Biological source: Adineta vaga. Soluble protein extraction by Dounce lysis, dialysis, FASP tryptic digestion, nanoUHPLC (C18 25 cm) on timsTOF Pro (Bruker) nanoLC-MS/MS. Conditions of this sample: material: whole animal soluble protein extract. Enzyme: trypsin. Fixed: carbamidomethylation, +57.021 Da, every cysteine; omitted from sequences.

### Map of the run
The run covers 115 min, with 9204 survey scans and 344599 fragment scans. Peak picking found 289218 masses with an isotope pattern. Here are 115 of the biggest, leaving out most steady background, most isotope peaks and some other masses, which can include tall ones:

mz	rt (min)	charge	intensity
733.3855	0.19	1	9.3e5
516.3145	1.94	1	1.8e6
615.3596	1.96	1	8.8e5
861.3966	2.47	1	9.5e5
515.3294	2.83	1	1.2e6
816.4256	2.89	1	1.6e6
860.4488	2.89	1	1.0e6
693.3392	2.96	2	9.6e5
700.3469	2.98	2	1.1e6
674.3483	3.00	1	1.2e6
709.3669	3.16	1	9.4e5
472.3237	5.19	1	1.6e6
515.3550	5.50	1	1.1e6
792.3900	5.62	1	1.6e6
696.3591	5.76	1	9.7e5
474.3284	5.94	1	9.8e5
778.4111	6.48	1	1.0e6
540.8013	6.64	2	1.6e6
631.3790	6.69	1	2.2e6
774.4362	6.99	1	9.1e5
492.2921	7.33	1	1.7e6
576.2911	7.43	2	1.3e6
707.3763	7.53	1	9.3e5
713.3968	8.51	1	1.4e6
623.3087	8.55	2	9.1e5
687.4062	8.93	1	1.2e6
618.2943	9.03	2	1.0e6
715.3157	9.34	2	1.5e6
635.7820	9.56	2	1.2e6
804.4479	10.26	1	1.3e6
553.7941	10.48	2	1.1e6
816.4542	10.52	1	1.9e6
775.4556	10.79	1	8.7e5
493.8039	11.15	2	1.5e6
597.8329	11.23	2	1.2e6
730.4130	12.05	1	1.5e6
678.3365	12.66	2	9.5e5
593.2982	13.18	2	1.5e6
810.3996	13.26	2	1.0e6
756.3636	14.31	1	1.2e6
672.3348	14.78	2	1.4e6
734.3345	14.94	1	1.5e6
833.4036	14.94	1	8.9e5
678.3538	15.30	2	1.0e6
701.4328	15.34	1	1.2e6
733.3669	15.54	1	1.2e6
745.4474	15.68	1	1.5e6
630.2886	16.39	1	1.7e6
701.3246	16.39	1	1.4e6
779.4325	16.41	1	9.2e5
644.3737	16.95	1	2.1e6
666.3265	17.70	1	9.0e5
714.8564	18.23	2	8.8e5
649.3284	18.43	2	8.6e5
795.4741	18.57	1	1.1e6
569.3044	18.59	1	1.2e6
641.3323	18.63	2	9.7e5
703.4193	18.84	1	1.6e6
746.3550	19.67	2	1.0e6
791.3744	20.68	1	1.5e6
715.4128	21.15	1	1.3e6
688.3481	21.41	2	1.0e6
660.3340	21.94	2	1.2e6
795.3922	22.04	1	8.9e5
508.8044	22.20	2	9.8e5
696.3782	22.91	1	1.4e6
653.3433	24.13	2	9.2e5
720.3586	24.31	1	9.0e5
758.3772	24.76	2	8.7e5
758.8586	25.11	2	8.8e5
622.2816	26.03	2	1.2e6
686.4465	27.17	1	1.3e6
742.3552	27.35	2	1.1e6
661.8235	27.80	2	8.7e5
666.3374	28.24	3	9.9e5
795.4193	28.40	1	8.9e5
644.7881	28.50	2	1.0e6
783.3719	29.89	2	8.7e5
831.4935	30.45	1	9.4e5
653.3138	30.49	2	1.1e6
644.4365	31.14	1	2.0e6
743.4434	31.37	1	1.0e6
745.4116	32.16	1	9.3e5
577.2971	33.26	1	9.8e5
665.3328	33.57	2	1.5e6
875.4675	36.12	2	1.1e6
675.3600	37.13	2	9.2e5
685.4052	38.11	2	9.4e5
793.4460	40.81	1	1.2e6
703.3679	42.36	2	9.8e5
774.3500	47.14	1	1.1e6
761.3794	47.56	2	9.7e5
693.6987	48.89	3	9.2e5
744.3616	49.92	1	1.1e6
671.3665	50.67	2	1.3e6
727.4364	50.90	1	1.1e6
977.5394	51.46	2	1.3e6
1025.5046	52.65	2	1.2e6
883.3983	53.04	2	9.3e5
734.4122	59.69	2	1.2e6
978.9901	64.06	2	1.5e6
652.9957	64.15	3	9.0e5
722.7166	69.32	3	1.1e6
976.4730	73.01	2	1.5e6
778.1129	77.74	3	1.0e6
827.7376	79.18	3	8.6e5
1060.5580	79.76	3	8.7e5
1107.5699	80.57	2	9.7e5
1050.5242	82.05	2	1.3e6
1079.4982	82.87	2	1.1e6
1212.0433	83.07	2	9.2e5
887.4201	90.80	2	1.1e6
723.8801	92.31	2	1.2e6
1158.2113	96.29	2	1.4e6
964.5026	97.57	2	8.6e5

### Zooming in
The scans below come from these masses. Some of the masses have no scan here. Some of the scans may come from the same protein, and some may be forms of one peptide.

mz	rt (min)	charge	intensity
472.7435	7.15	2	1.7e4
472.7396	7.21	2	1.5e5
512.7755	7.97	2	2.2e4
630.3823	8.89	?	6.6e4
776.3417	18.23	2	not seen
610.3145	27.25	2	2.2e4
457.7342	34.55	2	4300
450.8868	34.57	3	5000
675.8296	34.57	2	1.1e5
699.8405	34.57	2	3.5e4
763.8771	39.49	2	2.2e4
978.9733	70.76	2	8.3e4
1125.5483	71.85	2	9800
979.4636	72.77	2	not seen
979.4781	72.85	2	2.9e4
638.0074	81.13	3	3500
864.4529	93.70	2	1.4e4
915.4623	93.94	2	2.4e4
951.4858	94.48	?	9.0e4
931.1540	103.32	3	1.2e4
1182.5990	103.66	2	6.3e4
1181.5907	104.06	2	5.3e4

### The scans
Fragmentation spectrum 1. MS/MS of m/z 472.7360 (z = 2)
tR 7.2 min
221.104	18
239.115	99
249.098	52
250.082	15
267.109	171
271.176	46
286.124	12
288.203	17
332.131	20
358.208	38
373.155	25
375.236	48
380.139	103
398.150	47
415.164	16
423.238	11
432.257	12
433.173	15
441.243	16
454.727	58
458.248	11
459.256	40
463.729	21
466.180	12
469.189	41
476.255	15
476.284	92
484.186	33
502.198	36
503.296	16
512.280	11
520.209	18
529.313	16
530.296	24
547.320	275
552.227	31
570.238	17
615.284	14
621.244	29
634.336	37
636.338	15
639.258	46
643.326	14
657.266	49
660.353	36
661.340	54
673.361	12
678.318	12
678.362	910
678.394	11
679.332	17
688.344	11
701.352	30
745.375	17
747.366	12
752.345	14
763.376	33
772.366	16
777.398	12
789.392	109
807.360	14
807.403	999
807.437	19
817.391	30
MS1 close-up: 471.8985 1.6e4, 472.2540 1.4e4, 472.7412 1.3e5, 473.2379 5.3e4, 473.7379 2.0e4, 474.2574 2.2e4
Ranking:
#1 HEMATSLR - 99%
Protein: Proteasome subunit beta (IZO911_LOCUS38453, A0A815P9J9, Adineta steineri)
Annotated peaks:
| m/z | ion |
|---|---|
| 239.115 | a2 |
| 249.098 | b2-H2O |
| 267.109 | b2 |
| 271.176 | y2-NH3 |
| 288.203 | y2 |
| 332.131 | internal EMA |
| 358.208 | y3-NH3 |
| 375.236 | y3 |
| 380.139 | b3-H2O |
| 398.150 | b3 |
| 433.173 | internal EMAT |
| 459.256 | y4-NH3 |
| 463.729 | parent-H2O^2 |
| 469.189 | b4 |
| 476.284 | y4 |
| 529.313 | y5-H2O |
| 530.296 | y5-NH3 |
| 547.320 | y5 |
| 552.227 | b5-H2O |
| 570.238 | b5 |
| 639.258 | b6-H2O |
| 657.266 | b6 |
| 660.353 | y6-H2O |
| 661.340 | y6-NH3 |
| 678.362 | y6 |
| 752.345 | b7-H2O |
| 789.392 | y7-H2O |
| 807.403 | y7 |

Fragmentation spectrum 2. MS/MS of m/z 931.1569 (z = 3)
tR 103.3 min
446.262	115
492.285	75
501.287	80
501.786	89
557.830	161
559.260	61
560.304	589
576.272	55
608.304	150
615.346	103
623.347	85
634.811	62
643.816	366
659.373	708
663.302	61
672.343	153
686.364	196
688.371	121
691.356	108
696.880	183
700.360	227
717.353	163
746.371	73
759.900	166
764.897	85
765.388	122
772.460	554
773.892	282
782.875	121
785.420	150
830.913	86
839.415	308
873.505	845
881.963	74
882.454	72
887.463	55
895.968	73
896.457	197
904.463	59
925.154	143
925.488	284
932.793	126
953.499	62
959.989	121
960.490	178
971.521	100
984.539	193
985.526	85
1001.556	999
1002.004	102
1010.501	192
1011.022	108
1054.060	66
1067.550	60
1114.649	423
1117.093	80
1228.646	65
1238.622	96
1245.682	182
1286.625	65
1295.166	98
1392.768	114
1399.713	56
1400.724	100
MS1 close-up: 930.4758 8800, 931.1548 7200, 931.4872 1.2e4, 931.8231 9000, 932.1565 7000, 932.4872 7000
Ranking:
#1 LWKEDLSVDEALFMLQTIVNELGK - 99%
Protein: Proteasome subunit beta (IZO911_LOCUS38453, A0A815P9J9, Adineta steineri)
Annotated peaks:
| m/z | ion |
|---|---|
| 446.262 | y4 |
| 492.285 | y9-H2O^2 |
| 501.287 | y9^2 |
| 501.786 | y9^2 13C |
| 557.830 | y10^2 |
| 560.304 | y5 |
| 608.304 | b10^2 |
| 623.347 | y11^2 |
| 634.811 | b11-H2O^2 |
| 643.816 | b11^2 |
| 659.373 | y6 |
| 672.343 | b5 |
| 688.371 | y12-NH3^2 |
| 691.356 | b12-H2O^2 |
| 696.880 | y12^2 |
| 700.360 | b12^2 |
| 764.897 | b13-H2O^2 |
| 765.388 | b13-NH3^2 |
| 772.460 | y7 |
| 773.892 | b13^2 |
| 785.420 | b6 |
| 830.913 | b14-NH3^2 |
| 839.415 | b14^2 |
| 873.505 | y8 |
| 895.968 | b15^2 |
| 925.154 | parent-H2O^3 |
| 925.488 | parent-NH3^3 |
| 953.499 | b8-H2O |
| 959.989 | b16^2 |
| 960.490 | b16^2 13C |
| 971.521 | b8 |
| 984.539 | y9-NH3 |
| 1001.556 | y9 |
| 1002.004 | b17-NH3^2 |
| 1010.501 | b17^2 |
| 1114.649 | y10 |
| 1228.646 | y11-NH3 |
| 1245.682 | y11 |
| 1286.625 | b11 |
| 1392.768 | y12 |
| 1399.713 | b12 |

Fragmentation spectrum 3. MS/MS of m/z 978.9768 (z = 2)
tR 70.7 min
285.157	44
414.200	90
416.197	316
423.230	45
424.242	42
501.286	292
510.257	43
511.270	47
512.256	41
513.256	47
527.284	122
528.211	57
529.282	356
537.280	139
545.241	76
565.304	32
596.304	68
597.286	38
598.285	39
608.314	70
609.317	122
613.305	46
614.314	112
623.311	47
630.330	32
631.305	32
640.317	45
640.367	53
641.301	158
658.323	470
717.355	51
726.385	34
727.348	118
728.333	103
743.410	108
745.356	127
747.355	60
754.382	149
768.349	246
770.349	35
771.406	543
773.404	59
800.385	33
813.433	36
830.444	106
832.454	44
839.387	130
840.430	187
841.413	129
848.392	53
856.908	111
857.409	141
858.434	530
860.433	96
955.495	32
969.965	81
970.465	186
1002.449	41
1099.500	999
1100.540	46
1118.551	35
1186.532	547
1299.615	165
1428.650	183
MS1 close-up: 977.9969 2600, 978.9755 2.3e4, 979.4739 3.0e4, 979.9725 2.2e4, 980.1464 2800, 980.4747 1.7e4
Ranking:
#1 MINGIELSPYACANFTR - 99%
Protein: Proteasome subunit beta (IZO911_LOCUS38453, A0A815P9J9, Adineta steineri)
Annotated peaks:
| m/z | ion |
|---|---|
| 285.157 | internal ING |
| 414.200 | internal NGIE |
| 416.197 | b4 |
| 423.230 | y3 |
| 501.286 | a5 |
| 511.270 | b5-H2O |
| 512.256 | b5-NH3 |
| 529.282 | b5 |
| 537.280 | y4 |
| 608.314 | y5 |
| 630.330 | a6 |
| 640.317 | b6-H2O |
| 641.301 | b6-NH3 |
| 658.323 | b6 |
| 743.410 | a7 |
| 754.382 | b7-NH3 |
| 768.349 | y6 |
| 771.406 | b7 |
| 830.444 | a8 |
| 839.387 | y7 |
| 840.430 | b8-H2O |
| 841.413 | b8-NH3 |
| 848.392 | y15-NH3^2 |
| 856.908 | y15^2 |
| 857.409 | y15^2 13C |
| 858.434 | b8 |
| 955.495 | b9 |
| 969.965 | parent-H2O^2 |
| 970.465 | parent-NH3^2 |
| 1002.449 | y8 |
| 1099.500 | y9 |
| 1100.540 | b10-H2O |
| 1118.551 | b10 |
| 1186.532 | y10 |
| 1299.615 | y11 |
| 1428.650 | y12 |

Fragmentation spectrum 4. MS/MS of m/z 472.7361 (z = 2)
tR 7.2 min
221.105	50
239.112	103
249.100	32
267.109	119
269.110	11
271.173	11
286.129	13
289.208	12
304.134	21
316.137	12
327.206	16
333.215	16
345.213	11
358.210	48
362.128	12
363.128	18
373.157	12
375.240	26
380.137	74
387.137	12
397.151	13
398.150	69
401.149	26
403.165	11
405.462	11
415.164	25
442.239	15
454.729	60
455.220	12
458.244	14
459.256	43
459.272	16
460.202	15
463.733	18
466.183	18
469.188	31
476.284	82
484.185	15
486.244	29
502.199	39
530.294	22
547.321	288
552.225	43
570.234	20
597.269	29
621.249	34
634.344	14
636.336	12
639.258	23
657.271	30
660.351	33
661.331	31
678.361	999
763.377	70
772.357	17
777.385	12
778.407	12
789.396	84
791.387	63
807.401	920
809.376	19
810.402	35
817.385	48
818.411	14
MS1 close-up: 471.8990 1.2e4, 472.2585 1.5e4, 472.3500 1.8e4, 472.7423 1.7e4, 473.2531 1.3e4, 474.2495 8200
The same precursor as scan 1 and at about the same time. Recurring here: that scan's b4, b5, b6, y3, y4, y5, y6 and y7.
Ranking:
#1 HEMATSLR - 99%
Protein: Proteasome subunit beta (IZO911_LOCUS38453, A0A815P9J9, Adineta steineri)
Annotated peaks:
| m/z | ion |
|---|---|
| 239.112 | a2 |
| 249.100 | b2-H2O |
| 267.109 | b2 |
| 271.173 | y2-NH3 |
| 304.134 | internal MAT |
| 358.210 | y3-NH3 |
| 375.240 | y3 |
| 380.137 | b3-H2O |
| 398.150 | b3 |
| 459.256 | y4-NH3 |
| 463.733 | parent-H2O^2 |
| 469.188 | b4 |
| 476.284 | y4 |
| 530.294 | y5-NH3 |
| 547.321 | y5 |
| 552.225 | b5-H2O |
| 570.234 | b5 |
| 639.258 | b6-H2O |
| 657.271 | b6 |
| 660.351 | y6-H2O |
| 661.331 | y6-NH3 |
| 678.361 | y6 |
| 789.396 | y7-H2O |
| 807.401 | y7 |

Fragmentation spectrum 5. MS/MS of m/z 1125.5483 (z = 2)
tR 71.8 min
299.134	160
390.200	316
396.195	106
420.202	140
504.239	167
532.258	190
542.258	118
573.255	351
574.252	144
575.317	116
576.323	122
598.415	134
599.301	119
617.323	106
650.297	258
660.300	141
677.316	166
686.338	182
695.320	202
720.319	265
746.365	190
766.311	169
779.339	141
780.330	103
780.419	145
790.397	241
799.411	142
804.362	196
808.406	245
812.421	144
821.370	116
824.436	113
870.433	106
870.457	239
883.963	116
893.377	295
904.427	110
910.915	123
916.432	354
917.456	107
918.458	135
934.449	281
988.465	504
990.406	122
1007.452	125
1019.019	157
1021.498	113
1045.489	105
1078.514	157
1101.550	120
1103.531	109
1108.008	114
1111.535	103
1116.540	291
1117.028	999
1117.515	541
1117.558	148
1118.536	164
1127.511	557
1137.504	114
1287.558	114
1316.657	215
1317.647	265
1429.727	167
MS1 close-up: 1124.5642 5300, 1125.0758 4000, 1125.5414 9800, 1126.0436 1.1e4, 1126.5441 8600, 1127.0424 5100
Ranking:
#1 LDEQSFTISQLNQELNDQK - 99%
Protein: Uncharacterized protein (XAT740_LOCUS49620, A0A816C0Q3, Adineta ricciae)
Annotated peaks:
| m/z | ion |
|---|---|
| 390.200 | y3 |
| 504.239 | y4 |
| 573.255 | b5 |
| 617.323 | y5 |
| 720.319 | b6 |
| 746.365 | y6 |
| 821.370 | b7 |
| 916.432 | b8-H2O |
| 934.449 | b8 |
| 988.465 | y8 |
| 1021.498 | b9 |
| 1101.550 | y9 |
| 1116.540 | parent-H2O^2 |
| 1117.028 | parent-NH3^2 |
| 1316.657 | y11 |
| 1429.727 | y12 |

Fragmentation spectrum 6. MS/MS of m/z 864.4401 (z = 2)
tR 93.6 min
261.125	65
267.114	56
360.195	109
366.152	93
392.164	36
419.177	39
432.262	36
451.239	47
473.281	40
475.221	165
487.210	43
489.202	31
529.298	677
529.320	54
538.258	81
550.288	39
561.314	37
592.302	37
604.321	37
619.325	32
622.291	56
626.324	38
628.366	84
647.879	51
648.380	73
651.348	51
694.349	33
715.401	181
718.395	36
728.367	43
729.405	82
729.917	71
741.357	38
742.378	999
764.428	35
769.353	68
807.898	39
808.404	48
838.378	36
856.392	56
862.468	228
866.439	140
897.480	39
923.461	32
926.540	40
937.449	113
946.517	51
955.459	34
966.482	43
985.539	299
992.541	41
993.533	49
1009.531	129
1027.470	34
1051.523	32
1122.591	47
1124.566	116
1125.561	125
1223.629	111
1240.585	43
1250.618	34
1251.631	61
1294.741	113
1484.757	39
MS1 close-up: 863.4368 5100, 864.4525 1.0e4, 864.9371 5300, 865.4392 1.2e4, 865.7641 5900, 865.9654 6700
Ranking:
#1 LMPYVDFFSVPLDGK - 99%
Protein: Uncharacterized protein (XAT740_LOCUS32649, A0A815IT77, Adineta ricciae)
Annotated peaks:
| m/z | ion |
|---|---|
| 261.125 | internal PY |
| 360.195 | internal PYV |
| 392.164 | internal MPY |
| 475.221 | internal PYVD |
| 529.298 | y5 |
| 604.321 | b5 |
| 622.291 | internal PYVDF |
| 628.366 | y6 |
| 715.401 | y7 |
| 742.378 | y13^2 |
| 769.353 | internal PYVDFF |
| 807.898 | y14^2 |
| 808.404 | y14^2 13C |
| 862.468 | y8 |
| 1009.531 | y9 |
| 1124.566 | y10 |
| 1125.561 | y10 13C |
| 1223.629 | y11 |

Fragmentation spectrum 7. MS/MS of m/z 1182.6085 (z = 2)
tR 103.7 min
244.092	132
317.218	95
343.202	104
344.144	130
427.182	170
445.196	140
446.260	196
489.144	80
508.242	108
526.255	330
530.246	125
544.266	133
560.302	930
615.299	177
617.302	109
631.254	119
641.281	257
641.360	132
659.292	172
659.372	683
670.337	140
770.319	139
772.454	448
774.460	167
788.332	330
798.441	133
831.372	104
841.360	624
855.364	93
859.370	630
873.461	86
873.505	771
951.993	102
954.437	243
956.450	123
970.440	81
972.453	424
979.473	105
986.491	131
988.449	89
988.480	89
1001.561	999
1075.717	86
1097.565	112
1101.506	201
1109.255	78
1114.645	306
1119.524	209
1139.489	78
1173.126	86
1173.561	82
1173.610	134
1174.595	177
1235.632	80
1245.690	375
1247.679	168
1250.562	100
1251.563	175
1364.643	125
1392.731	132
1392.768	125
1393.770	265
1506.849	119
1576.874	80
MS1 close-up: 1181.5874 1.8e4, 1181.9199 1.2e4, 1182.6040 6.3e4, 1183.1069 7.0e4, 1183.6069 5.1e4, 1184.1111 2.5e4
Relative to scan 2, this peptide measures about 427.25 Da lighter. The peaks in common include scan 2's y5, y6, y7, y8, y9, y10, y11 and y12. Moved by the same mass: that scan's b8 to 544.266 (b5 here), b11 to 859.370 (b8 here), b12 to 972.453 (b9 here).
Ranking:
#1 EDLSVDEALFMLQTIVNELGK - 99%
Protein: Proteasome subunit beta (IZO911_LOCUS38453, A0A815P9J9, Adineta steineri)
Annotated peaks:
| m/z | ion |
|---|---|
| 244.092 | internal NE |
| 317.218 | y3 |
| 344.144 | internal VDE |
| 427.182 | b4-H2O |
| 445.196 | b4 |
| 446.260 | y4 |
| 526.255 | b5-H2O |
| 544.266 | b5 |
| 560.302 | y5 |
| 641.281 | b6-H2O |
| 641.360 | y6-H2O |
| 659.292 | b6 |
| 659.372 | y6 |
| 770.319 | b7-H2O |
| 772.454 | y7 |
| 788.332 | b7 |
| 831.372 | a8 |
| 841.360 | b8-H2O |
| 859.370 | b8 |
| 873.505 | y8 |
| 951.993 | y17-NH3^2 |
| 954.437 | b9-H2O |
| 972.453 | b9 |
| 1001.561 | y9 |
| 1101.506 | b10-H2O |
| 1114.645 | y10 |
| 1119.524 | b10 |
| 1173.610 | parent-H2O^2 |
| 1245.690 | y11 |
| 1250.562 | b11 |
| 1392.768 | y12 |
| 1576.874 | y14 |

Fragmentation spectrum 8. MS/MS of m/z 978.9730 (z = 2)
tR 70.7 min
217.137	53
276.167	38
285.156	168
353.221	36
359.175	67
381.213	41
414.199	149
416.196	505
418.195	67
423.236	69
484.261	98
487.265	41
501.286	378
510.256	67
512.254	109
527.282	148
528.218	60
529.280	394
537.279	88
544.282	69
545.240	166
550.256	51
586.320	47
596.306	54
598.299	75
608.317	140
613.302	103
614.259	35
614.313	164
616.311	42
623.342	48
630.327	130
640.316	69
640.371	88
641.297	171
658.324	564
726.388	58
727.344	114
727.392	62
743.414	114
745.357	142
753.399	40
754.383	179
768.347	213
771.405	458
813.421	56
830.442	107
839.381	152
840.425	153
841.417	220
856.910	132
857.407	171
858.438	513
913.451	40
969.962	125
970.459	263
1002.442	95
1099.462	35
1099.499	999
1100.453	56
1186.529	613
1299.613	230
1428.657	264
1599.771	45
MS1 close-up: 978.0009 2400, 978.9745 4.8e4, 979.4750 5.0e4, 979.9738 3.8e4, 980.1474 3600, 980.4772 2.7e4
Same precursor as scan 3 and at about the same time. The peaks in common include scan 3's y6, y7, y8, y9, y10, y11, y12 and y15^2.
Ranking:
#1 MINGIELSPYACANFTR - 99%
Protein: Proteasome subunit beta (IZO911_LOCUS38453, A0A815P9J9, Adineta steineri)
Annotated peaks:
| m/z | ion |
|---|---|
| 217.137 | a2 |
| 276.167 | y2 |
| 285.156 | internal ING |
| 359.175 | b3 |
| 414.199 | internal NGIE |
| 416.196 | b4 |
| 423.236 | y3 |
| 501.286 | a5 |
| 512.254 | b5-NH3 |
| 529.280 | b5 |
| 537.279 | y4 |
| 550.256 | y9^2 |
| 608.317 | y5 |
| 630.327 | a6 |
| 640.316 | b6-H2O |
| 641.297 | b6-NH3 |
| 658.324 | b6 |
| 743.414 | a7 |
| 753.399 | b7-H2O |
| 754.383 | b7-NH3 |
| 768.347 | y6 |
| 771.405 | b7 |
| 830.442 | a8 |
| 839.381 | y7 |
| 840.425 | b8-H2O |
| 841.417 | b8-NH3 |
| 856.910 | y15^2 |
| 857.407 | y15^2 13C |
| 858.438 | b8 |
| 913.451 | y16^2 |
| 969.962 | parent-H2O^2 |
| 970.459 | parent-NH3^2 |
| 1002.442 | y8 |
| 1099.499 | y9 |
| 1186.529 | y10 |
| 1299.613 | y11 |
| 1428.657 | y12 |

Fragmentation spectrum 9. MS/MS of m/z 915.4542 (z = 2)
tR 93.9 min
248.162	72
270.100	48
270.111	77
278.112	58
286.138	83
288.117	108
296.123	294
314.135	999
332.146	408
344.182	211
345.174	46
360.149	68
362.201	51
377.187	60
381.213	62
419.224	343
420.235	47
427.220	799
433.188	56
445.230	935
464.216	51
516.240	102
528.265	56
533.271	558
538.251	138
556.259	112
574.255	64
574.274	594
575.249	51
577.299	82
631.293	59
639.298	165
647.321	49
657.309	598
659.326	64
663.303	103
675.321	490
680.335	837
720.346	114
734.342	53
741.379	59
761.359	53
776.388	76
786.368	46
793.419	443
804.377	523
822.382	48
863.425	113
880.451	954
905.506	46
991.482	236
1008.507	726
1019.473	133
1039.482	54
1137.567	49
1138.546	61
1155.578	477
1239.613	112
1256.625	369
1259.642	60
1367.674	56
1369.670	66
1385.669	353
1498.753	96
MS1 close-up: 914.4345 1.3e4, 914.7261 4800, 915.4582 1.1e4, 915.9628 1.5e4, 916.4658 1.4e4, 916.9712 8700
Ranking:
#1 (fo)-TTTLETFQSLFNGNTK - 60%
#2 T(fo)TTLETFQSLFNGNTK - 10%
#3 TT(fo)TLETFQSLFNGNTK - 10%
#4 TTT(fo)LETFQSLFNGNTK - 10%
Same sequence; the site is what is uncertain.
Protein: THO complex subunit 3 (EDS130_LOCUS12219, A0A814D3D6, Adineta ricciae)
Annotated peaks, assuming the first:
| m/z | ion |
|---|---|
| 248.162 | y2 |
| 314.135 | b3-H2O |
| 332.146 | b3 |
| 344.182 | internal TLE |
| 345.174 | y3-NH3 |
| 362.201 | y3 |
| 419.224 | y4 |
| 427.220 | b4-H2O |
| 445.230 | b4 |
| 464.216 | internal TFQS |
| 516.240 | y5-NH3 |
| 533.271 | y5 |
| 556.259 | b5-H2O |
| 574.274 | b5 |
| 647.321 | a6 |
| 657.309 | b6-H2O |
| 663.303 | y6-NH3 |
| 675.321 | b6 |
| 680.335 | y6 |
| 776.388 | y7-NH3 |
| 793.419 | y7 |
| 804.377 | b7-H2O |
| 822.382 | b7 |
| 863.425 | y8-NH3 |
| 880.451 | y8 |
| 991.482 | y9-NH3 |
| 1008.507 | y9 |
| 1019.473 | b9-H2O |
| 1137.567 | y10-H2O |
| 1138.546 | y10-NH3 |
| 1155.578 | y10 |
| 1239.613 | y11-NH3 |
| 1256.625 | y11 |
| 1367.674 | y12-H2O |
| 1385.669 | y12 |
| 1498.753 | y13 |

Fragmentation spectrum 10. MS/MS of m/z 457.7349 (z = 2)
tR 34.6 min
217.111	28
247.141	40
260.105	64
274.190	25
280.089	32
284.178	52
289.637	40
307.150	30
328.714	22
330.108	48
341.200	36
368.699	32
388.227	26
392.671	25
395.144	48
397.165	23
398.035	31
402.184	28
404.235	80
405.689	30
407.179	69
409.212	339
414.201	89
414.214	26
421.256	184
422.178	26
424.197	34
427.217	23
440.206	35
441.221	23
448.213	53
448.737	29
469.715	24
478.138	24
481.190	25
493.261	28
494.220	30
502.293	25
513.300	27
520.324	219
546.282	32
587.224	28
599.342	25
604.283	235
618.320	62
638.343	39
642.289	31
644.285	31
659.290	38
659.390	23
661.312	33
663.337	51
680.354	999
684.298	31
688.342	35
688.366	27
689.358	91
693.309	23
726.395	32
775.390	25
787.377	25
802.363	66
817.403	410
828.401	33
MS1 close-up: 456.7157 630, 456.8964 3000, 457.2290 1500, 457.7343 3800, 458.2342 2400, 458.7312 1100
Ranking:
#1 PHCVFVR - 98%
Protein: Proteasome subunit beta (IZO911_LOCUS38453, A0A815P9J9, Adineta steineri)
Annotated peaks:
| m/z | ion |
|---|---|
| 217.111 | b2-H2O |
| 260.105 | internal CV |
| 274.190 | y2 |
| 395.144 | b3 |
| 397.165 | internal HCV |
| 404.235 | y3-NH3 |
| 409.212 | y6^2 |
| 421.256 | y3 |
| 448.737 | parent-H2O^2 |
| 494.220 | b4 |
| 520.324 | y4 |
| 663.337 | y5-NH3 |
| 680.354 | y5 |
| 817.403 | y6 |

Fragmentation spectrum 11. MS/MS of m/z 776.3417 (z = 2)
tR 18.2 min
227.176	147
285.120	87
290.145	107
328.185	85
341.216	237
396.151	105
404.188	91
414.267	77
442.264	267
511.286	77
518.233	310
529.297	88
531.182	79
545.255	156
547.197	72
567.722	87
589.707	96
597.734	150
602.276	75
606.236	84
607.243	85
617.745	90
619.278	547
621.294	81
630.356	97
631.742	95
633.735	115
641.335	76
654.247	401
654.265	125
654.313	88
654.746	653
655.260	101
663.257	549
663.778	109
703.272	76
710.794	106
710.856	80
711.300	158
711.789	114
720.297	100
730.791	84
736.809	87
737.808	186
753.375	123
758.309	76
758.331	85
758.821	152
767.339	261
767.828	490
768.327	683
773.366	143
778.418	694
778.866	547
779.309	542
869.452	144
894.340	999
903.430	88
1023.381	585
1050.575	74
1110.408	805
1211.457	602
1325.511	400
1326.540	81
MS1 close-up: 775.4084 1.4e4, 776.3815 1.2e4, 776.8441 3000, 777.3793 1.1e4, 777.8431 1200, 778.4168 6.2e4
Ranking:
#1 LLNTSEDCTNNDR - 99%
Protein: Ubiquitin carboxyl-terminal hydrolase (EDS130_LOCUS12431, A0A814FRN4, Adineta ricciae)
Annotated peaks:
| m/z | ion |
|---|---|
| 227.176 | b2 |
| 290.145 | y2 |
| 341.216 | b3 |
| 404.188 | y3 |
| 414.267 | a4 |
| 442.264 | b4 |
| 511.286 | b5-H2O |
| 518.233 | y4 |
| 529.297 | b5 |
| 547.197 | y9-NH3^2 |
| 606.236 | y10^2 |
| 619.278 | y5 |
| 654.247 | y11-H2O^2 |
| 654.746 | y11-NH3^2 |
| 663.257 | y11^2 |
| 710.794 | y12-H2O^2 |
| 711.300 | y12-H2O^2 13C |
| 767.339 | parent-H2O^2 |
| 767.828 | parent-NH3^2 |
| 768.327 | parent-NH3^2 13C |
| 773.366 | b7 |
| 779.309 | y6 |
| 894.340 | y7 |
| 1023.381 | y8 |
| 1110.408 | y9 |
| 1211.457 | y10 |
| 1325.511 | y11 |

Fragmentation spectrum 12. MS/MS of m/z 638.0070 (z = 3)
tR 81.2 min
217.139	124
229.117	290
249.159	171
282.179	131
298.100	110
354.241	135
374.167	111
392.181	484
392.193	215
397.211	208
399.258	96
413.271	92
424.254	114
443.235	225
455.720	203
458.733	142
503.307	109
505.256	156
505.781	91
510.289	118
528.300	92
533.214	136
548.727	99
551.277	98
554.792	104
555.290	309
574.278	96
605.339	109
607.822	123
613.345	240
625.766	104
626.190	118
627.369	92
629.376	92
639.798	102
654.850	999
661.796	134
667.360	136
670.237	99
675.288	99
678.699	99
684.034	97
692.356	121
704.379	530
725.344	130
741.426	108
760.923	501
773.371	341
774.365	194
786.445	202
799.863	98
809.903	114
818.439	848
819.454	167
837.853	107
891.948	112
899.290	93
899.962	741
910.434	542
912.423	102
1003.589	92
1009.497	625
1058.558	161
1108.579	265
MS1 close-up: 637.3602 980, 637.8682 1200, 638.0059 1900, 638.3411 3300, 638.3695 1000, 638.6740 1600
Ranking:
#1 IYDLVSLVVHCGIGPNR - 99%
Protein: Ubiquitin carboxyl-terminal hydrolase (EDS130_LOCUS12431, A0A814FRN4, Adineta ricciae)
Annotated peaks:
| m/z | ion |
|---|---|
| 229.117 | internal DL |
| 249.159 | a2 |
| 374.167 | b3-H2O |
| 392.181 | b3 |
| 399.258 | internal VSLV |
| 443.235 | y4 |
| 455.720 | y8^2 |
| 505.256 | b4 |
| 554.792 | y10^2 |
| 613.345 | y6 |
| 654.850 | y12^2 |
| 704.379 | y13^2 |
| 760.923 | y14^2 |
| 773.371 | y7 |
| 786.445 | b7-H2O |
| 818.439 | y15^2 |
| 899.962 | y16^2 |
| 910.434 | y8 |
| 1009.497 | y9 |
| 1108.579 | y10 |

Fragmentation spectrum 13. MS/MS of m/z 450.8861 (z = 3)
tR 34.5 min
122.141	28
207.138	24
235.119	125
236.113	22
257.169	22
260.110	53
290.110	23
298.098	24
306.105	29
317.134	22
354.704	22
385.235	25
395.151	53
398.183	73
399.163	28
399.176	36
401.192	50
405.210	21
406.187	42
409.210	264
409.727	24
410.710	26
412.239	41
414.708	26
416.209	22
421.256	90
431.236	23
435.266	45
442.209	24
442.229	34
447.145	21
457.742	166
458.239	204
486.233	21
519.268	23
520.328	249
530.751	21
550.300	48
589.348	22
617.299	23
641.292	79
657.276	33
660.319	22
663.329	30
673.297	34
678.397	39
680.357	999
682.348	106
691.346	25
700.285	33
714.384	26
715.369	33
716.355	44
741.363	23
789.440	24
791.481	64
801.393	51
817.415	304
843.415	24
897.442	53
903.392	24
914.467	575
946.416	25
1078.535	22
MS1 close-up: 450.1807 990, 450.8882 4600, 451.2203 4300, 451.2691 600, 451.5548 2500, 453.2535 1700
Against scan 10, the neutral mass is about 436.18 Da heavier. The two peak together, so the shorter may have broken off the longer in the ion source. Shared peaks include scan 10's y3, y4, y5, y6 and y6^2.
Ranking:
#1 MAAYPHCVFVR - 99%
Protein: Proteasome subunit beta (IZO911_LOCUS38453, A0A815P9J9, Adineta steineri)
Annotated peaks:
| m/z | ion |
|---|---|
| 235.119 | internal PH |
| 298.098 | internal HC |
| 395.151 | internal PHC |
| 398.183 | internal YPH |
| 409.210 | y6^2 |
| 421.256 | y3 |
| 457.742 | y7^2 |
| 520.328 | y4 |
| 530.751 | y8-NH3^2 |
| 641.292 | internal PHCVF |
| 663.329 | y5-NH3 |
| 680.357 | y5 |
| 817.415 | y6 |
| 897.442 | y7-NH3 |
| 914.467 | y7 |

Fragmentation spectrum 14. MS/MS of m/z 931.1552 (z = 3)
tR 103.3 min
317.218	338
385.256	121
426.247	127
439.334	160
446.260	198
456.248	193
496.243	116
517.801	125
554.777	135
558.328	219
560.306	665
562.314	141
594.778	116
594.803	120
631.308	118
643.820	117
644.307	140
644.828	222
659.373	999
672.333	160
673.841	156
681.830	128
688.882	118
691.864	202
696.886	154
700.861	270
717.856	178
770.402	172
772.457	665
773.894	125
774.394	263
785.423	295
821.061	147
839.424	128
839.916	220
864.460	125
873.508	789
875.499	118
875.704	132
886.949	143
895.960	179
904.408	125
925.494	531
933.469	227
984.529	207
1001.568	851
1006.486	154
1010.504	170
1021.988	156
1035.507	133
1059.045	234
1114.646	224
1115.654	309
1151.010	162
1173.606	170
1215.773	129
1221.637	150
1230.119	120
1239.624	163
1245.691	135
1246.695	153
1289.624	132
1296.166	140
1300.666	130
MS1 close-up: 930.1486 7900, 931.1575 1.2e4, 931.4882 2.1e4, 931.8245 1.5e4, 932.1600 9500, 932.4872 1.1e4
The same precursor as scan 2 and at about the same time. Recurring here: scan 2's y5, y6, y7, y8, y9, y10, y11 and y12^2.
Ranking:
#1 LWKEDLSVDEALFMLQTIVNELGK - 99%
Protein: Proteasome subunit beta (IZO911_LOCUS38453, A0A815P9J9, Adineta steineri)
Annotated peaks:
| m/z | ion |
|---|---|
| 317.218 | y3 |
| 446.260 | y4 |
| 456.248 | internal IVNE |
| 560.306 | y5 |
| 643.820 | b11^2 |
| 659.373 | y6 |
| 672.333 | b5 |
| 696.886 | y12^2 |
| 772.457 | y7 |
| 773.894 | b13^2 |
| 785.423 | b6 |
| 839.424 | b14^2 |
| 873.508 | y8 |
| 886.949 | b15-H2O^2 |
| 895.960 | b15^2 |
| 925.494 | parent-NH3^3 |
| 984.529 | y9-NH3 |
| 1001.568 | y9 |
| 1010.504 | b17^2 |
| 1114.646 | y10 |
| 1115.654 | y10 13C |
| 1173.606 | b20^2 |
| 1245.691 | y11 |
| 1246.695 | y11 13C |

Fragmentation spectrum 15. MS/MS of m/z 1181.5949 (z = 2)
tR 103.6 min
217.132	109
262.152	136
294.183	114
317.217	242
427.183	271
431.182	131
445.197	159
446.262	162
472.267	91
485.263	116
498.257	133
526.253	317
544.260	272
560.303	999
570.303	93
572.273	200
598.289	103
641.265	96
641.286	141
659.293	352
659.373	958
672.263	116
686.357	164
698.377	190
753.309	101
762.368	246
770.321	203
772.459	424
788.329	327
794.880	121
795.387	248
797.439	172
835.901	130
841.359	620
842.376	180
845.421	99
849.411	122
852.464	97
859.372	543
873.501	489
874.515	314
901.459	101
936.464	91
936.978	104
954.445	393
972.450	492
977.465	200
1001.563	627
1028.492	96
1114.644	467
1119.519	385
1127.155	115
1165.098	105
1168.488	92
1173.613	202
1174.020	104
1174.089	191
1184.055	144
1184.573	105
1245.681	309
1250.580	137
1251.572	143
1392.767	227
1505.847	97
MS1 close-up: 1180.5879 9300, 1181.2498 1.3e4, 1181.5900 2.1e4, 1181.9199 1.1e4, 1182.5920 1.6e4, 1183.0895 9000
Ranking: unknown

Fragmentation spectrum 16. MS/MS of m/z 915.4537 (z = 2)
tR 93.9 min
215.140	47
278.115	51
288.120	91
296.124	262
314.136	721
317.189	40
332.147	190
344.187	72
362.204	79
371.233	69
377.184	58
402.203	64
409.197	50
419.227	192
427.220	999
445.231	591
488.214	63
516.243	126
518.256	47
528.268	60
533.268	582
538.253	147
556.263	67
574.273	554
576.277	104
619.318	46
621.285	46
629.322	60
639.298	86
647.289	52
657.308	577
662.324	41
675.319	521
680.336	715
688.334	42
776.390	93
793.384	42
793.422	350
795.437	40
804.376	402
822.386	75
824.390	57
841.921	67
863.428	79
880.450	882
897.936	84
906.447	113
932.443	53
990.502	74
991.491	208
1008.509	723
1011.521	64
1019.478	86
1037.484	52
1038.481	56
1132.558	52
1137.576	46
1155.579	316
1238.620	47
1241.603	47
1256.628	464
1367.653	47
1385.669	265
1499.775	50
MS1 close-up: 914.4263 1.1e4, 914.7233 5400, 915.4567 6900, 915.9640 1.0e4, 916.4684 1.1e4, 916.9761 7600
Ranking:
#1 (fo)-TTTLETFQSLFNGNTK - 65%
#2 T(fo)TTLETFQSLFNGNTK - 10%
#3 TT(fo)TLETFQSLFNGNTK - 10%
#4 TTT(fo)LETFQSLFNGNTK - 10%
Same sequence; the site is what is uncertain.
Protein: THO complex subunit 3 (EDS130_LOCUS12219, A0A814D3D6, Adineta ricciae)
Annotated peaks, assuming the first:
| m/z | ion |
|---|---|
| 215.140 | internal TL |
| 314.136 | b3-H2O |
| 332.147 | b3 |
| 362.204 | y3 |
| 377.184 | internal TFQ |
| 402.203 | y4-NH3 |
| 419.227 | y4 |
| 427.220 | b4-H2O |
| 445.231 | b4 |
| 516.243 | y5-NH3 |
| 533.268 | y5 |
| 556.263 | b5-H2O |
| 574.273 | b5 |
| 657.308 | b6-H2O |
| 662.324 | y6-H2O |
| 675.319 | b6 |
| 680.336 | y6 |
| 776.390 | y7-NH3 |
| 793.422 | y7 |
| 804.376 | b7-H2O |
| 822.386 | b7 |
| 841.921 | y15-H2O^2 |
| 863.428 | y8-NH3 |
| 880.450 | y8 |
| 906.447 | parent-H2O^2 |
| 932.443 | b8-H2O |
| 990.502 | y9-H2O |
| 991.491 | y9-NH3 |
| 1008.509 | y9 |
| 1019.478 | b9-H2O |
| 1037.484 | b9 |
| 1038.481 | b9 13C |
| 1132.558 | b10-H2O |
| 1137.576 | y10-H2O |
| 1155.579 | y10 |
| 1238.620 | y11-H2O |
| 1256.628 | y11 |
| 1367.653 | y12-H2O |
| 1385.669 | y12 |

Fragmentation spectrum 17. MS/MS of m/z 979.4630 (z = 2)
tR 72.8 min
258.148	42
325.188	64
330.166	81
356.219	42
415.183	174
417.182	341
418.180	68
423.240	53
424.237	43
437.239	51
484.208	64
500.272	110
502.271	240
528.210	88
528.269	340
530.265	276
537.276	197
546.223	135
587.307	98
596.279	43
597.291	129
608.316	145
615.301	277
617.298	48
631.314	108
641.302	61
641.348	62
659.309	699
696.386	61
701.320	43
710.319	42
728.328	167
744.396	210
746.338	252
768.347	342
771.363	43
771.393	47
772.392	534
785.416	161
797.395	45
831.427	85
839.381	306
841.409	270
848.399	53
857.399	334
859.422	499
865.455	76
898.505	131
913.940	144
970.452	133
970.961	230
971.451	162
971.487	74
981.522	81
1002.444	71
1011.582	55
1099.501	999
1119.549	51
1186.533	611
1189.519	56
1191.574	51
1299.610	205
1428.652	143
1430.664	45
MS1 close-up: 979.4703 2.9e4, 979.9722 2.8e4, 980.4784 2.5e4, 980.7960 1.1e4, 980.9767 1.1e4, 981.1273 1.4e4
Relative to scan 3, this peptide measures about 0.97 Da heavier. The peaks in common include that scan's y5, y6, y7, y8, y9, y10, y11 and y12. Moved by the same mass, divided by the ion's charge: scan 3's b5 to 530.265, b6 to 659.309, b7 to 772.392, b8 to 859.422, y15^2 to 857.399.
Ranking:
#1 MIN(deam)GIELSPYACANFTR - 98%
Protein: Proteasome subunit beta (IZO911_LOCUS38453, A0A815P9J9, Adineta steineri)
Annotated peaks:
| m/z | ion |
|---|---|
| 330.166 | internal ELS |
| 356.219 | internal IEL |
| 415.183 | internal N(deam)GIE |
| 417.182 | b4 |
| 423.240 | y3 |
| 502.271 | a5 |
| 530.265 | b5 |
| 537.276 | y4 |
| 608.316 | y5 |
| 631.314 | a6 |
| 641.302 | b6-H2O |
| 659.309 | b6 |
| 744.396 | a7 |
| 768.347 | y6 |
| 771.363 | y13^2 |
| 772.392 | b7 |
| 831.427 | a8 |
| 839.381 | y7 |
| 841.409 | b8-H2O |
| 848.399 | y15-H2O^2 |
| 857.399 | y15^2 |
| 859.422 | b8 |
| 913.940 | y16^2 |
| 970.452 | parent-H2O^2 |
| 970.961 | parent-NH3^2 |
| 1002.444 | y8 |
| 1099.501 | y9 |
| 1119.549 | b10 |
| 1186.533 | y10 |
| 1299.610 | y11 |
| 1428.652 | y12 |

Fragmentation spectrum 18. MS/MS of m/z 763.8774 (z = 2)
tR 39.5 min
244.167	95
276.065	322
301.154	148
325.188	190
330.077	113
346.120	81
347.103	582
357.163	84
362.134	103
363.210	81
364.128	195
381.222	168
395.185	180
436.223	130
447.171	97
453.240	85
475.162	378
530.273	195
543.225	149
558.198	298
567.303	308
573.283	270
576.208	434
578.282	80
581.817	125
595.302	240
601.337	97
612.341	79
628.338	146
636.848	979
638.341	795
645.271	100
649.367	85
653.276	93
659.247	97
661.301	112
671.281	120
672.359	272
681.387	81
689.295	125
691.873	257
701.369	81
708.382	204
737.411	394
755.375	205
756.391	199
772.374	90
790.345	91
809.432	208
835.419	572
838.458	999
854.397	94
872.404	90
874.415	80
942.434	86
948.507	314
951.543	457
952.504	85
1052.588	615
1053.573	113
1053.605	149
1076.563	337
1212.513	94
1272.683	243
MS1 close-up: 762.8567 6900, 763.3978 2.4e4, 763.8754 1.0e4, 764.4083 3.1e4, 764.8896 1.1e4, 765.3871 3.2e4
Ranking:
#1 CDAQTLTVAWHPK - 99%
Protein: THO complex subunit 3 (EDS130_LOCUS12219, A0A814D3D6, Adineta ricciae)
Annotated peaks:
| m/z | ion |
|---|---|
| 244.167 | y2 |
| 276.065 | b2 |
| 301.154 | internal AQT |
| 347.103 | b3 |
| 381.222 | y3 |
| 395.185 | internal AWH |
| 475.162 | b4 |
| 558.198 | b5-H2O |
| 567.303 | y4 |
| 576.208 | b5 |
| 581.817 | y10-H2O^2 |
| 638.341 | y5 |
| 661.301 | a6 |
| 671.281 | b6-H2O |
| 689.295 | b6 |
| 737.411 | y6 |
| 790.345 | b7 |
| 838.458 | y7 |
| 942.434 | b9-H2O |
| 951.543 | y8 |
| 1052.588 | y9 |

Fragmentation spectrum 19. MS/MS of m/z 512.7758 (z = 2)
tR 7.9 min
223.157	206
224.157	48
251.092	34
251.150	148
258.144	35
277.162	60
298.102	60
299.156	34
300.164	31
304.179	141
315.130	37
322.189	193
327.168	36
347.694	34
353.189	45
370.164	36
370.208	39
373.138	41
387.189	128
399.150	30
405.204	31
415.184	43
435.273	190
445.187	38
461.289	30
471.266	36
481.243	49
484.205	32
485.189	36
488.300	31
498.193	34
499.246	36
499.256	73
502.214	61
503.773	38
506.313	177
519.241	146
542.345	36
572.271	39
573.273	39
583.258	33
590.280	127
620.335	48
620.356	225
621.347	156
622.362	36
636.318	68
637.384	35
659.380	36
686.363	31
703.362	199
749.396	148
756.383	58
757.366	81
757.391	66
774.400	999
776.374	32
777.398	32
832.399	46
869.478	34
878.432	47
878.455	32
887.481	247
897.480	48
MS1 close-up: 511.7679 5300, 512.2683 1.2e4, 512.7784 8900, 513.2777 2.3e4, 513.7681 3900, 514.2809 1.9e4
Ranking:
#1 HIALANEEK - 99%
Protein: Uncharacterized protein (OKA104_LOCUS19620, A0A819CFZ5, Adineta steineri)
Annotated peaks:
| m/z | ion |
|---|---|
| 223.157 | a2 |
| 251.150 | b2 |
| 258.144 | y2-H2O |
| 304.179 | b3-H2O |
| 315.130 | internal ANE |
| 322.189 | b3 |
| 370.208 | internal ALAN |
| 373.138 | internal NEE |
| 387.189 | y3-H2O |
| 405.204 | y3 |
| 435.273 | b4 |
| 488.300 | b5-H2O |
| 502.214 | y4-NH3 |
| 503.773 | parent-H2O^2 |
| 506.313 | b5 |
| 519.241 | y4 |
| 572.271 | y5-H2O |
| 590.280 | y5 |
| 620.356 | b6 |
| 703.362 | y6 |
| 749.396 | b7 |
| 756.383 | y7-H2O |
| 757.366 | y7-NH3 |
| 774.400 | y7 |
| 869.478 | y8-H2O |
| 878.432 | b8 |
| 887.481 | y8 |

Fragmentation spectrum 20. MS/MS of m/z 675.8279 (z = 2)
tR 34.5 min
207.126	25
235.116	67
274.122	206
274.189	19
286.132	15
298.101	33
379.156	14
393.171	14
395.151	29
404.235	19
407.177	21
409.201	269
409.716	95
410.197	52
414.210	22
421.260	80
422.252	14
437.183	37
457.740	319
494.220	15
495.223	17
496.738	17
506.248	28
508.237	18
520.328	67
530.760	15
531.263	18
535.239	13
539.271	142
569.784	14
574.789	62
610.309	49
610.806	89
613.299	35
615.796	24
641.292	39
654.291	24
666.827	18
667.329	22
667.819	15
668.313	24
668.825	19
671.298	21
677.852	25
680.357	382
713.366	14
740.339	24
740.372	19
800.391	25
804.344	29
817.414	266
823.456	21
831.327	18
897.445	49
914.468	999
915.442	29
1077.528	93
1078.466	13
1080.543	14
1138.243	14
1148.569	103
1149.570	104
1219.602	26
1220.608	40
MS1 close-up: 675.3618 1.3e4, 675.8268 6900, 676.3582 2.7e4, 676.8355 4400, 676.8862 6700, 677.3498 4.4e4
Same neutral mass as scan 13, in a different charge state and at about the same time. Shared peaks include that scan's y3, y4, y5, y6, y7 and y7^2.
Ranking:
#1 MAAYPHCVFVR - 99%
Protein: Proteasome subunit beta (IZO911_LOCUS38453, A0A815P9J9, Adineta steineri)
Annotated peaks:
| m/z | ion |
|---|---|
| 274.122 | b3 |
| 274.189 | y2 |
| 395.151 | internal PHC |
| 404.235 | y3-NH3 |
| 407.177 | internal CVF |
| 421.260 | y3 |
| 437.183 | b4 |
| 457.740 | y7^2 |
| 494.220 | internal PHCV |
| 506.248 | internal CVFV |
| 520.328 | y4 |
| 530.760 | y8-NH3^2 |
| 531.263 | y8-NH3^2 13C |
| 539.271 | y8^2 |
| 574.789 | y9^2 |
| 610.309 | y10^2 |
| 641.292 | internal PHCVF |
| 666.827 | parent-H2O^2 |
| 667.329 | parent-H2O^2 13C |
| 671.298 | b6 |
| 680.357 | y5 |
| 800.391 | y6-NH3 |
| 817.414 | y6 |
| 831.327 | b7 |
| 897.445 | y7-NH3 |
| 914.468 | y7 |
| 1077.528 | y8 |
| 1148.569 | y9 |
| 1149.570 | y9 13C |
| 1219.602 | y10 |

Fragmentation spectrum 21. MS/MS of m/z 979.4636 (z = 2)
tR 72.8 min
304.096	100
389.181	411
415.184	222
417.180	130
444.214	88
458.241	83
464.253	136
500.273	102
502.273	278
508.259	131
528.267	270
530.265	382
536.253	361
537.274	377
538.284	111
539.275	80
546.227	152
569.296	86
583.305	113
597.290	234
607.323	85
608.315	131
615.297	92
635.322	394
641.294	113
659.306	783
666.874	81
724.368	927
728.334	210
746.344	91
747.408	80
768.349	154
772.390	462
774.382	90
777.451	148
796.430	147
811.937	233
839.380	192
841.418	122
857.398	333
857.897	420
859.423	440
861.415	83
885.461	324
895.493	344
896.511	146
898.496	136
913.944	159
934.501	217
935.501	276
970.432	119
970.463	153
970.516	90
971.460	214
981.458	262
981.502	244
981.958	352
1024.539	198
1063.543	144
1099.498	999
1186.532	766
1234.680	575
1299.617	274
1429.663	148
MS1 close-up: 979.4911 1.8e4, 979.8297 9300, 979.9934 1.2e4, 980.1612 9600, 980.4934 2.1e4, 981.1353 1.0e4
Same precursor as scan 17 and at about the same time. Recurring here: scan 17's y5, y6, y7, y9, y10, y11, y15^2 and y16^2.
Ranking:
#1 MIN(deam)GIELSPYACANFTR - 95%
Protein: Proteasome subunit beta (IZO911_LOCUS38453, A0A815P9J9, Adineta steineri)
Annotated peaks:
| m/z | ion |
|---|---|
| 415.184 | internal N(deam)GIE |
| 417.180 | b4 |
| 530.265 | b5 |
| 537.274 | y4 |
| 608.315 | y5 |
| 641.294 | b6-H2O |
| 659.306 | b6 |
| 768.349 | y6 |
| 772.390 | b7 |
| 839.380 | y7 |
| 841.418 | b8-H2O |
| 857.398 | y15^2 |
| 857.897 | y15^2 13C |
| 859.423 | b8 |
| 913.944 | y16^2 |
| 970.463 | parent-H2O^2 |
| 1099.498 | y9 |
| 1186.532 | y10 |
| 1299.617 | y11 |

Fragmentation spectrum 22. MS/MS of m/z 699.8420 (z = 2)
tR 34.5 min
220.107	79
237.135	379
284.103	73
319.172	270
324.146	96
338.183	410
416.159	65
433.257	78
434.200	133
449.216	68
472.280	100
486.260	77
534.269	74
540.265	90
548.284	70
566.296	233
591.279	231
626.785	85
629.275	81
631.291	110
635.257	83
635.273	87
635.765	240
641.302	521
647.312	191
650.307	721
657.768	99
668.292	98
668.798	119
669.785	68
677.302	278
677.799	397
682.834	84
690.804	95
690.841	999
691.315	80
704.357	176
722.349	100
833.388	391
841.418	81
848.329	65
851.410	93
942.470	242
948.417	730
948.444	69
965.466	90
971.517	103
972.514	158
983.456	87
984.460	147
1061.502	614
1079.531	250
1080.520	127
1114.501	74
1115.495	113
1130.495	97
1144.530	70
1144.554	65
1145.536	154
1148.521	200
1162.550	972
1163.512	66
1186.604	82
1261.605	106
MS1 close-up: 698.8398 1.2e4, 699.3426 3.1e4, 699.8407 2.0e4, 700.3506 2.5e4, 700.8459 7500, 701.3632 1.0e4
Ranking:
#1 VHTIDWNVDGSR - 99%
Protein: a variant or close relative of THO complex subunit 3 (EDS130_LOCUS12219, A0A814D3D6, Adineta ricciae)
Annotated peaks:
| m/z | ion |
|---|---|
| 237.135 | b2 |
| 319.172 | y3 |
| 338.183 | b3 |
| 416.159 | internal DWN |
| 433.257 | b4-H2O |
| 434.200 | y4 |
| 548.284 | b5-H2O |
| 566.296 | b5 |
| 641.302 | y11-H2O^2 |
| 647.312 | y6 |
| 650.307 | y11^2 |
| 690.841 | parent-H2O^2 |
| 833.388 | y7 |
| 948.417 | y8 |
| 1061.502 | y9 |
| 1080.520 | b9 |
| 1144.530 | y10-H2O |
| 1162.550 | y10 |

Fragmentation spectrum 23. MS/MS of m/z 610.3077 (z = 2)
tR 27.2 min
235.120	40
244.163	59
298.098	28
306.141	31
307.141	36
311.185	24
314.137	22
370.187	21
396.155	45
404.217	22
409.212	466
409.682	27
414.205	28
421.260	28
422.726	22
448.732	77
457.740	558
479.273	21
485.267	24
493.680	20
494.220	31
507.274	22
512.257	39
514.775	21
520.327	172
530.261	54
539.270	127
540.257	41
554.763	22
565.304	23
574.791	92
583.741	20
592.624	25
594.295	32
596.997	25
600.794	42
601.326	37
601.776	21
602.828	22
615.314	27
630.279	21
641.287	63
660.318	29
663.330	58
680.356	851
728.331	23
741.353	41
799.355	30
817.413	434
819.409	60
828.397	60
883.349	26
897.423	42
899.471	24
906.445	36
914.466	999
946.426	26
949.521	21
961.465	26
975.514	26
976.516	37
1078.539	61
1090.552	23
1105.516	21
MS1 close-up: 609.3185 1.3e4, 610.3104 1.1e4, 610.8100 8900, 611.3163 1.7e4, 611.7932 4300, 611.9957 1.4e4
Compared with scan 13, the neutral mass is about 131.04 Da lighter. Shared peaks include that scan's y3, y4, y5, y6, y6^2, y7 and y7^2.
Ranking:
#1 AAYPHCVFVR - 99%
Protein: Proteasome subunit beta (IZO911_LOCUS38453, A0A815P9J9, Adineta steineri)
Annotated peaks:
| m/z | ion |
|---|---|
| 235.120 | internal PH |
| 298.098 | internal HC |
| 306.141 | b3 |
| 409.212 | y6^2 |
| 421.260 | y3 |
| 457.740 | y7^2 |
| 494.220 | internal PHCV |
| 520.327 | y4 |
| 539.270 | y8^2 |
| 540.257 | b5 |
| 574.791 | y9^2 |
| 641.287 | internal PHCVF |
| 663.330 | y5-NH3 |
| 680.356 | y5 |
| 799.355 | b7 |
| 817.413 | y6 |
| 914.466 | y7 |
| 946.426 | b8 |

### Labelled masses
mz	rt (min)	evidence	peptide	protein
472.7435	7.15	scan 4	HEMATSLR	Proteasome subunit beta (A0A815P9J9)
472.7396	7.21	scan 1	HEMATSLR	Proteasome subunit beta (A0A815P9J9)
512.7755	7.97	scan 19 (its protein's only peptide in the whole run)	HIALANEEK	Uncharacterized protein (A0A819CFZ5) (rests on one peptide)
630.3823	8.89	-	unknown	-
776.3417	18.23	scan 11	LLNTSEDCTNNDR	Ubiquitin carboxyl-terminal hydrolase (A0A814FRN4)
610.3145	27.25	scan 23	AAYPHCVFVR	Proteasome subunit beta (A0A815P9J9)
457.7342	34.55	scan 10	PHCVFVR	Proteasome subunit beta (A0A815P9J9)
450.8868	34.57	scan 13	MAAYPHCVFVR	Proteasome subunit beta (A0A815P9J9)
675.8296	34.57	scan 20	MAAYPHCVFVR	Proteasome subunit beta (A0A815P9J9)
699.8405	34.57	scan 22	VHTIDWNVDGSR	a variant or close relative of THO complex subunit 3 (A0A814D3D6)
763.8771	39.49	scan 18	CDAQTLTVAWHPK	THO complex subunit 3 (A0A814D3D6)
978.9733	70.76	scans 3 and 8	MINGIELSPYACANFTR	Proteasome subunit beta (A0A815P9J9)
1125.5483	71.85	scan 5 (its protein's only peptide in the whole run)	LDEQSFTISQLNQELNDQK	Uncharacterized protein (A0A816C0Q3) (rests on one peptide)
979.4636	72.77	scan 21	MIN(deam)GIELSPYACANFTR	Proteasome subunit beta (A0A815P9J9)
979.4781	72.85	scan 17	MIN(deam)GIELSPYACANFTR	Proteasome subunit beta (A0A815P9J9)
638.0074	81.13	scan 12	IYDLVSLVVHCGIGPNR	Ubiquitin carboxyl-terminal hydrolase (A0A814FRN4)
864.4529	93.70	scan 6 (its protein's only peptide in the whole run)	LMPYVDFFSVPLDGK	Uncharacterized protein (A0A815IT77) (rests on one peptide)
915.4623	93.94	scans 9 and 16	(fo)-TTTLETFQSLFNGNTK (site uncertain)	THO complex subunit 3 (A0A814D3D6)
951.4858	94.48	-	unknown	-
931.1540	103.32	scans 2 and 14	LWKEDLSVDEALFMLQTIVNELGK	Proteasome subunit beta (A0A815P9J9)
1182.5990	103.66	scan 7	EDLSVDEALFMLQTIVNELGK	Proteasome subunit beta (A0A815P9J9)
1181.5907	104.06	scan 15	unknown	-

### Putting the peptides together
- Scans 1, 2, 3, 4, 7, 8, 10, 13, 14, 17, 20, 21 and 23: 7 peptides of Proteasome subunit beta (IZO911_LOCUS38453, A0A815P9J9, Adineta steineri). These scans cover residues 71-95, 152-175 and 177-187 of its 226 residues.
- Scans 9, 16, 18 and 22: 3 peptides of THO complex subunit 3 (EDS130_LOCUS12219, A0A814D3D6, Adineta ricciae) or of its close relatives.
- Scans 11 and 12: 2 peptides of Ubiquitin carboxyl-terminal hydrolase (EDS130_LOCUS12431, A0A814FRN4, Adineta ricciae). These scans cover residues 295-324 of its 384 residues.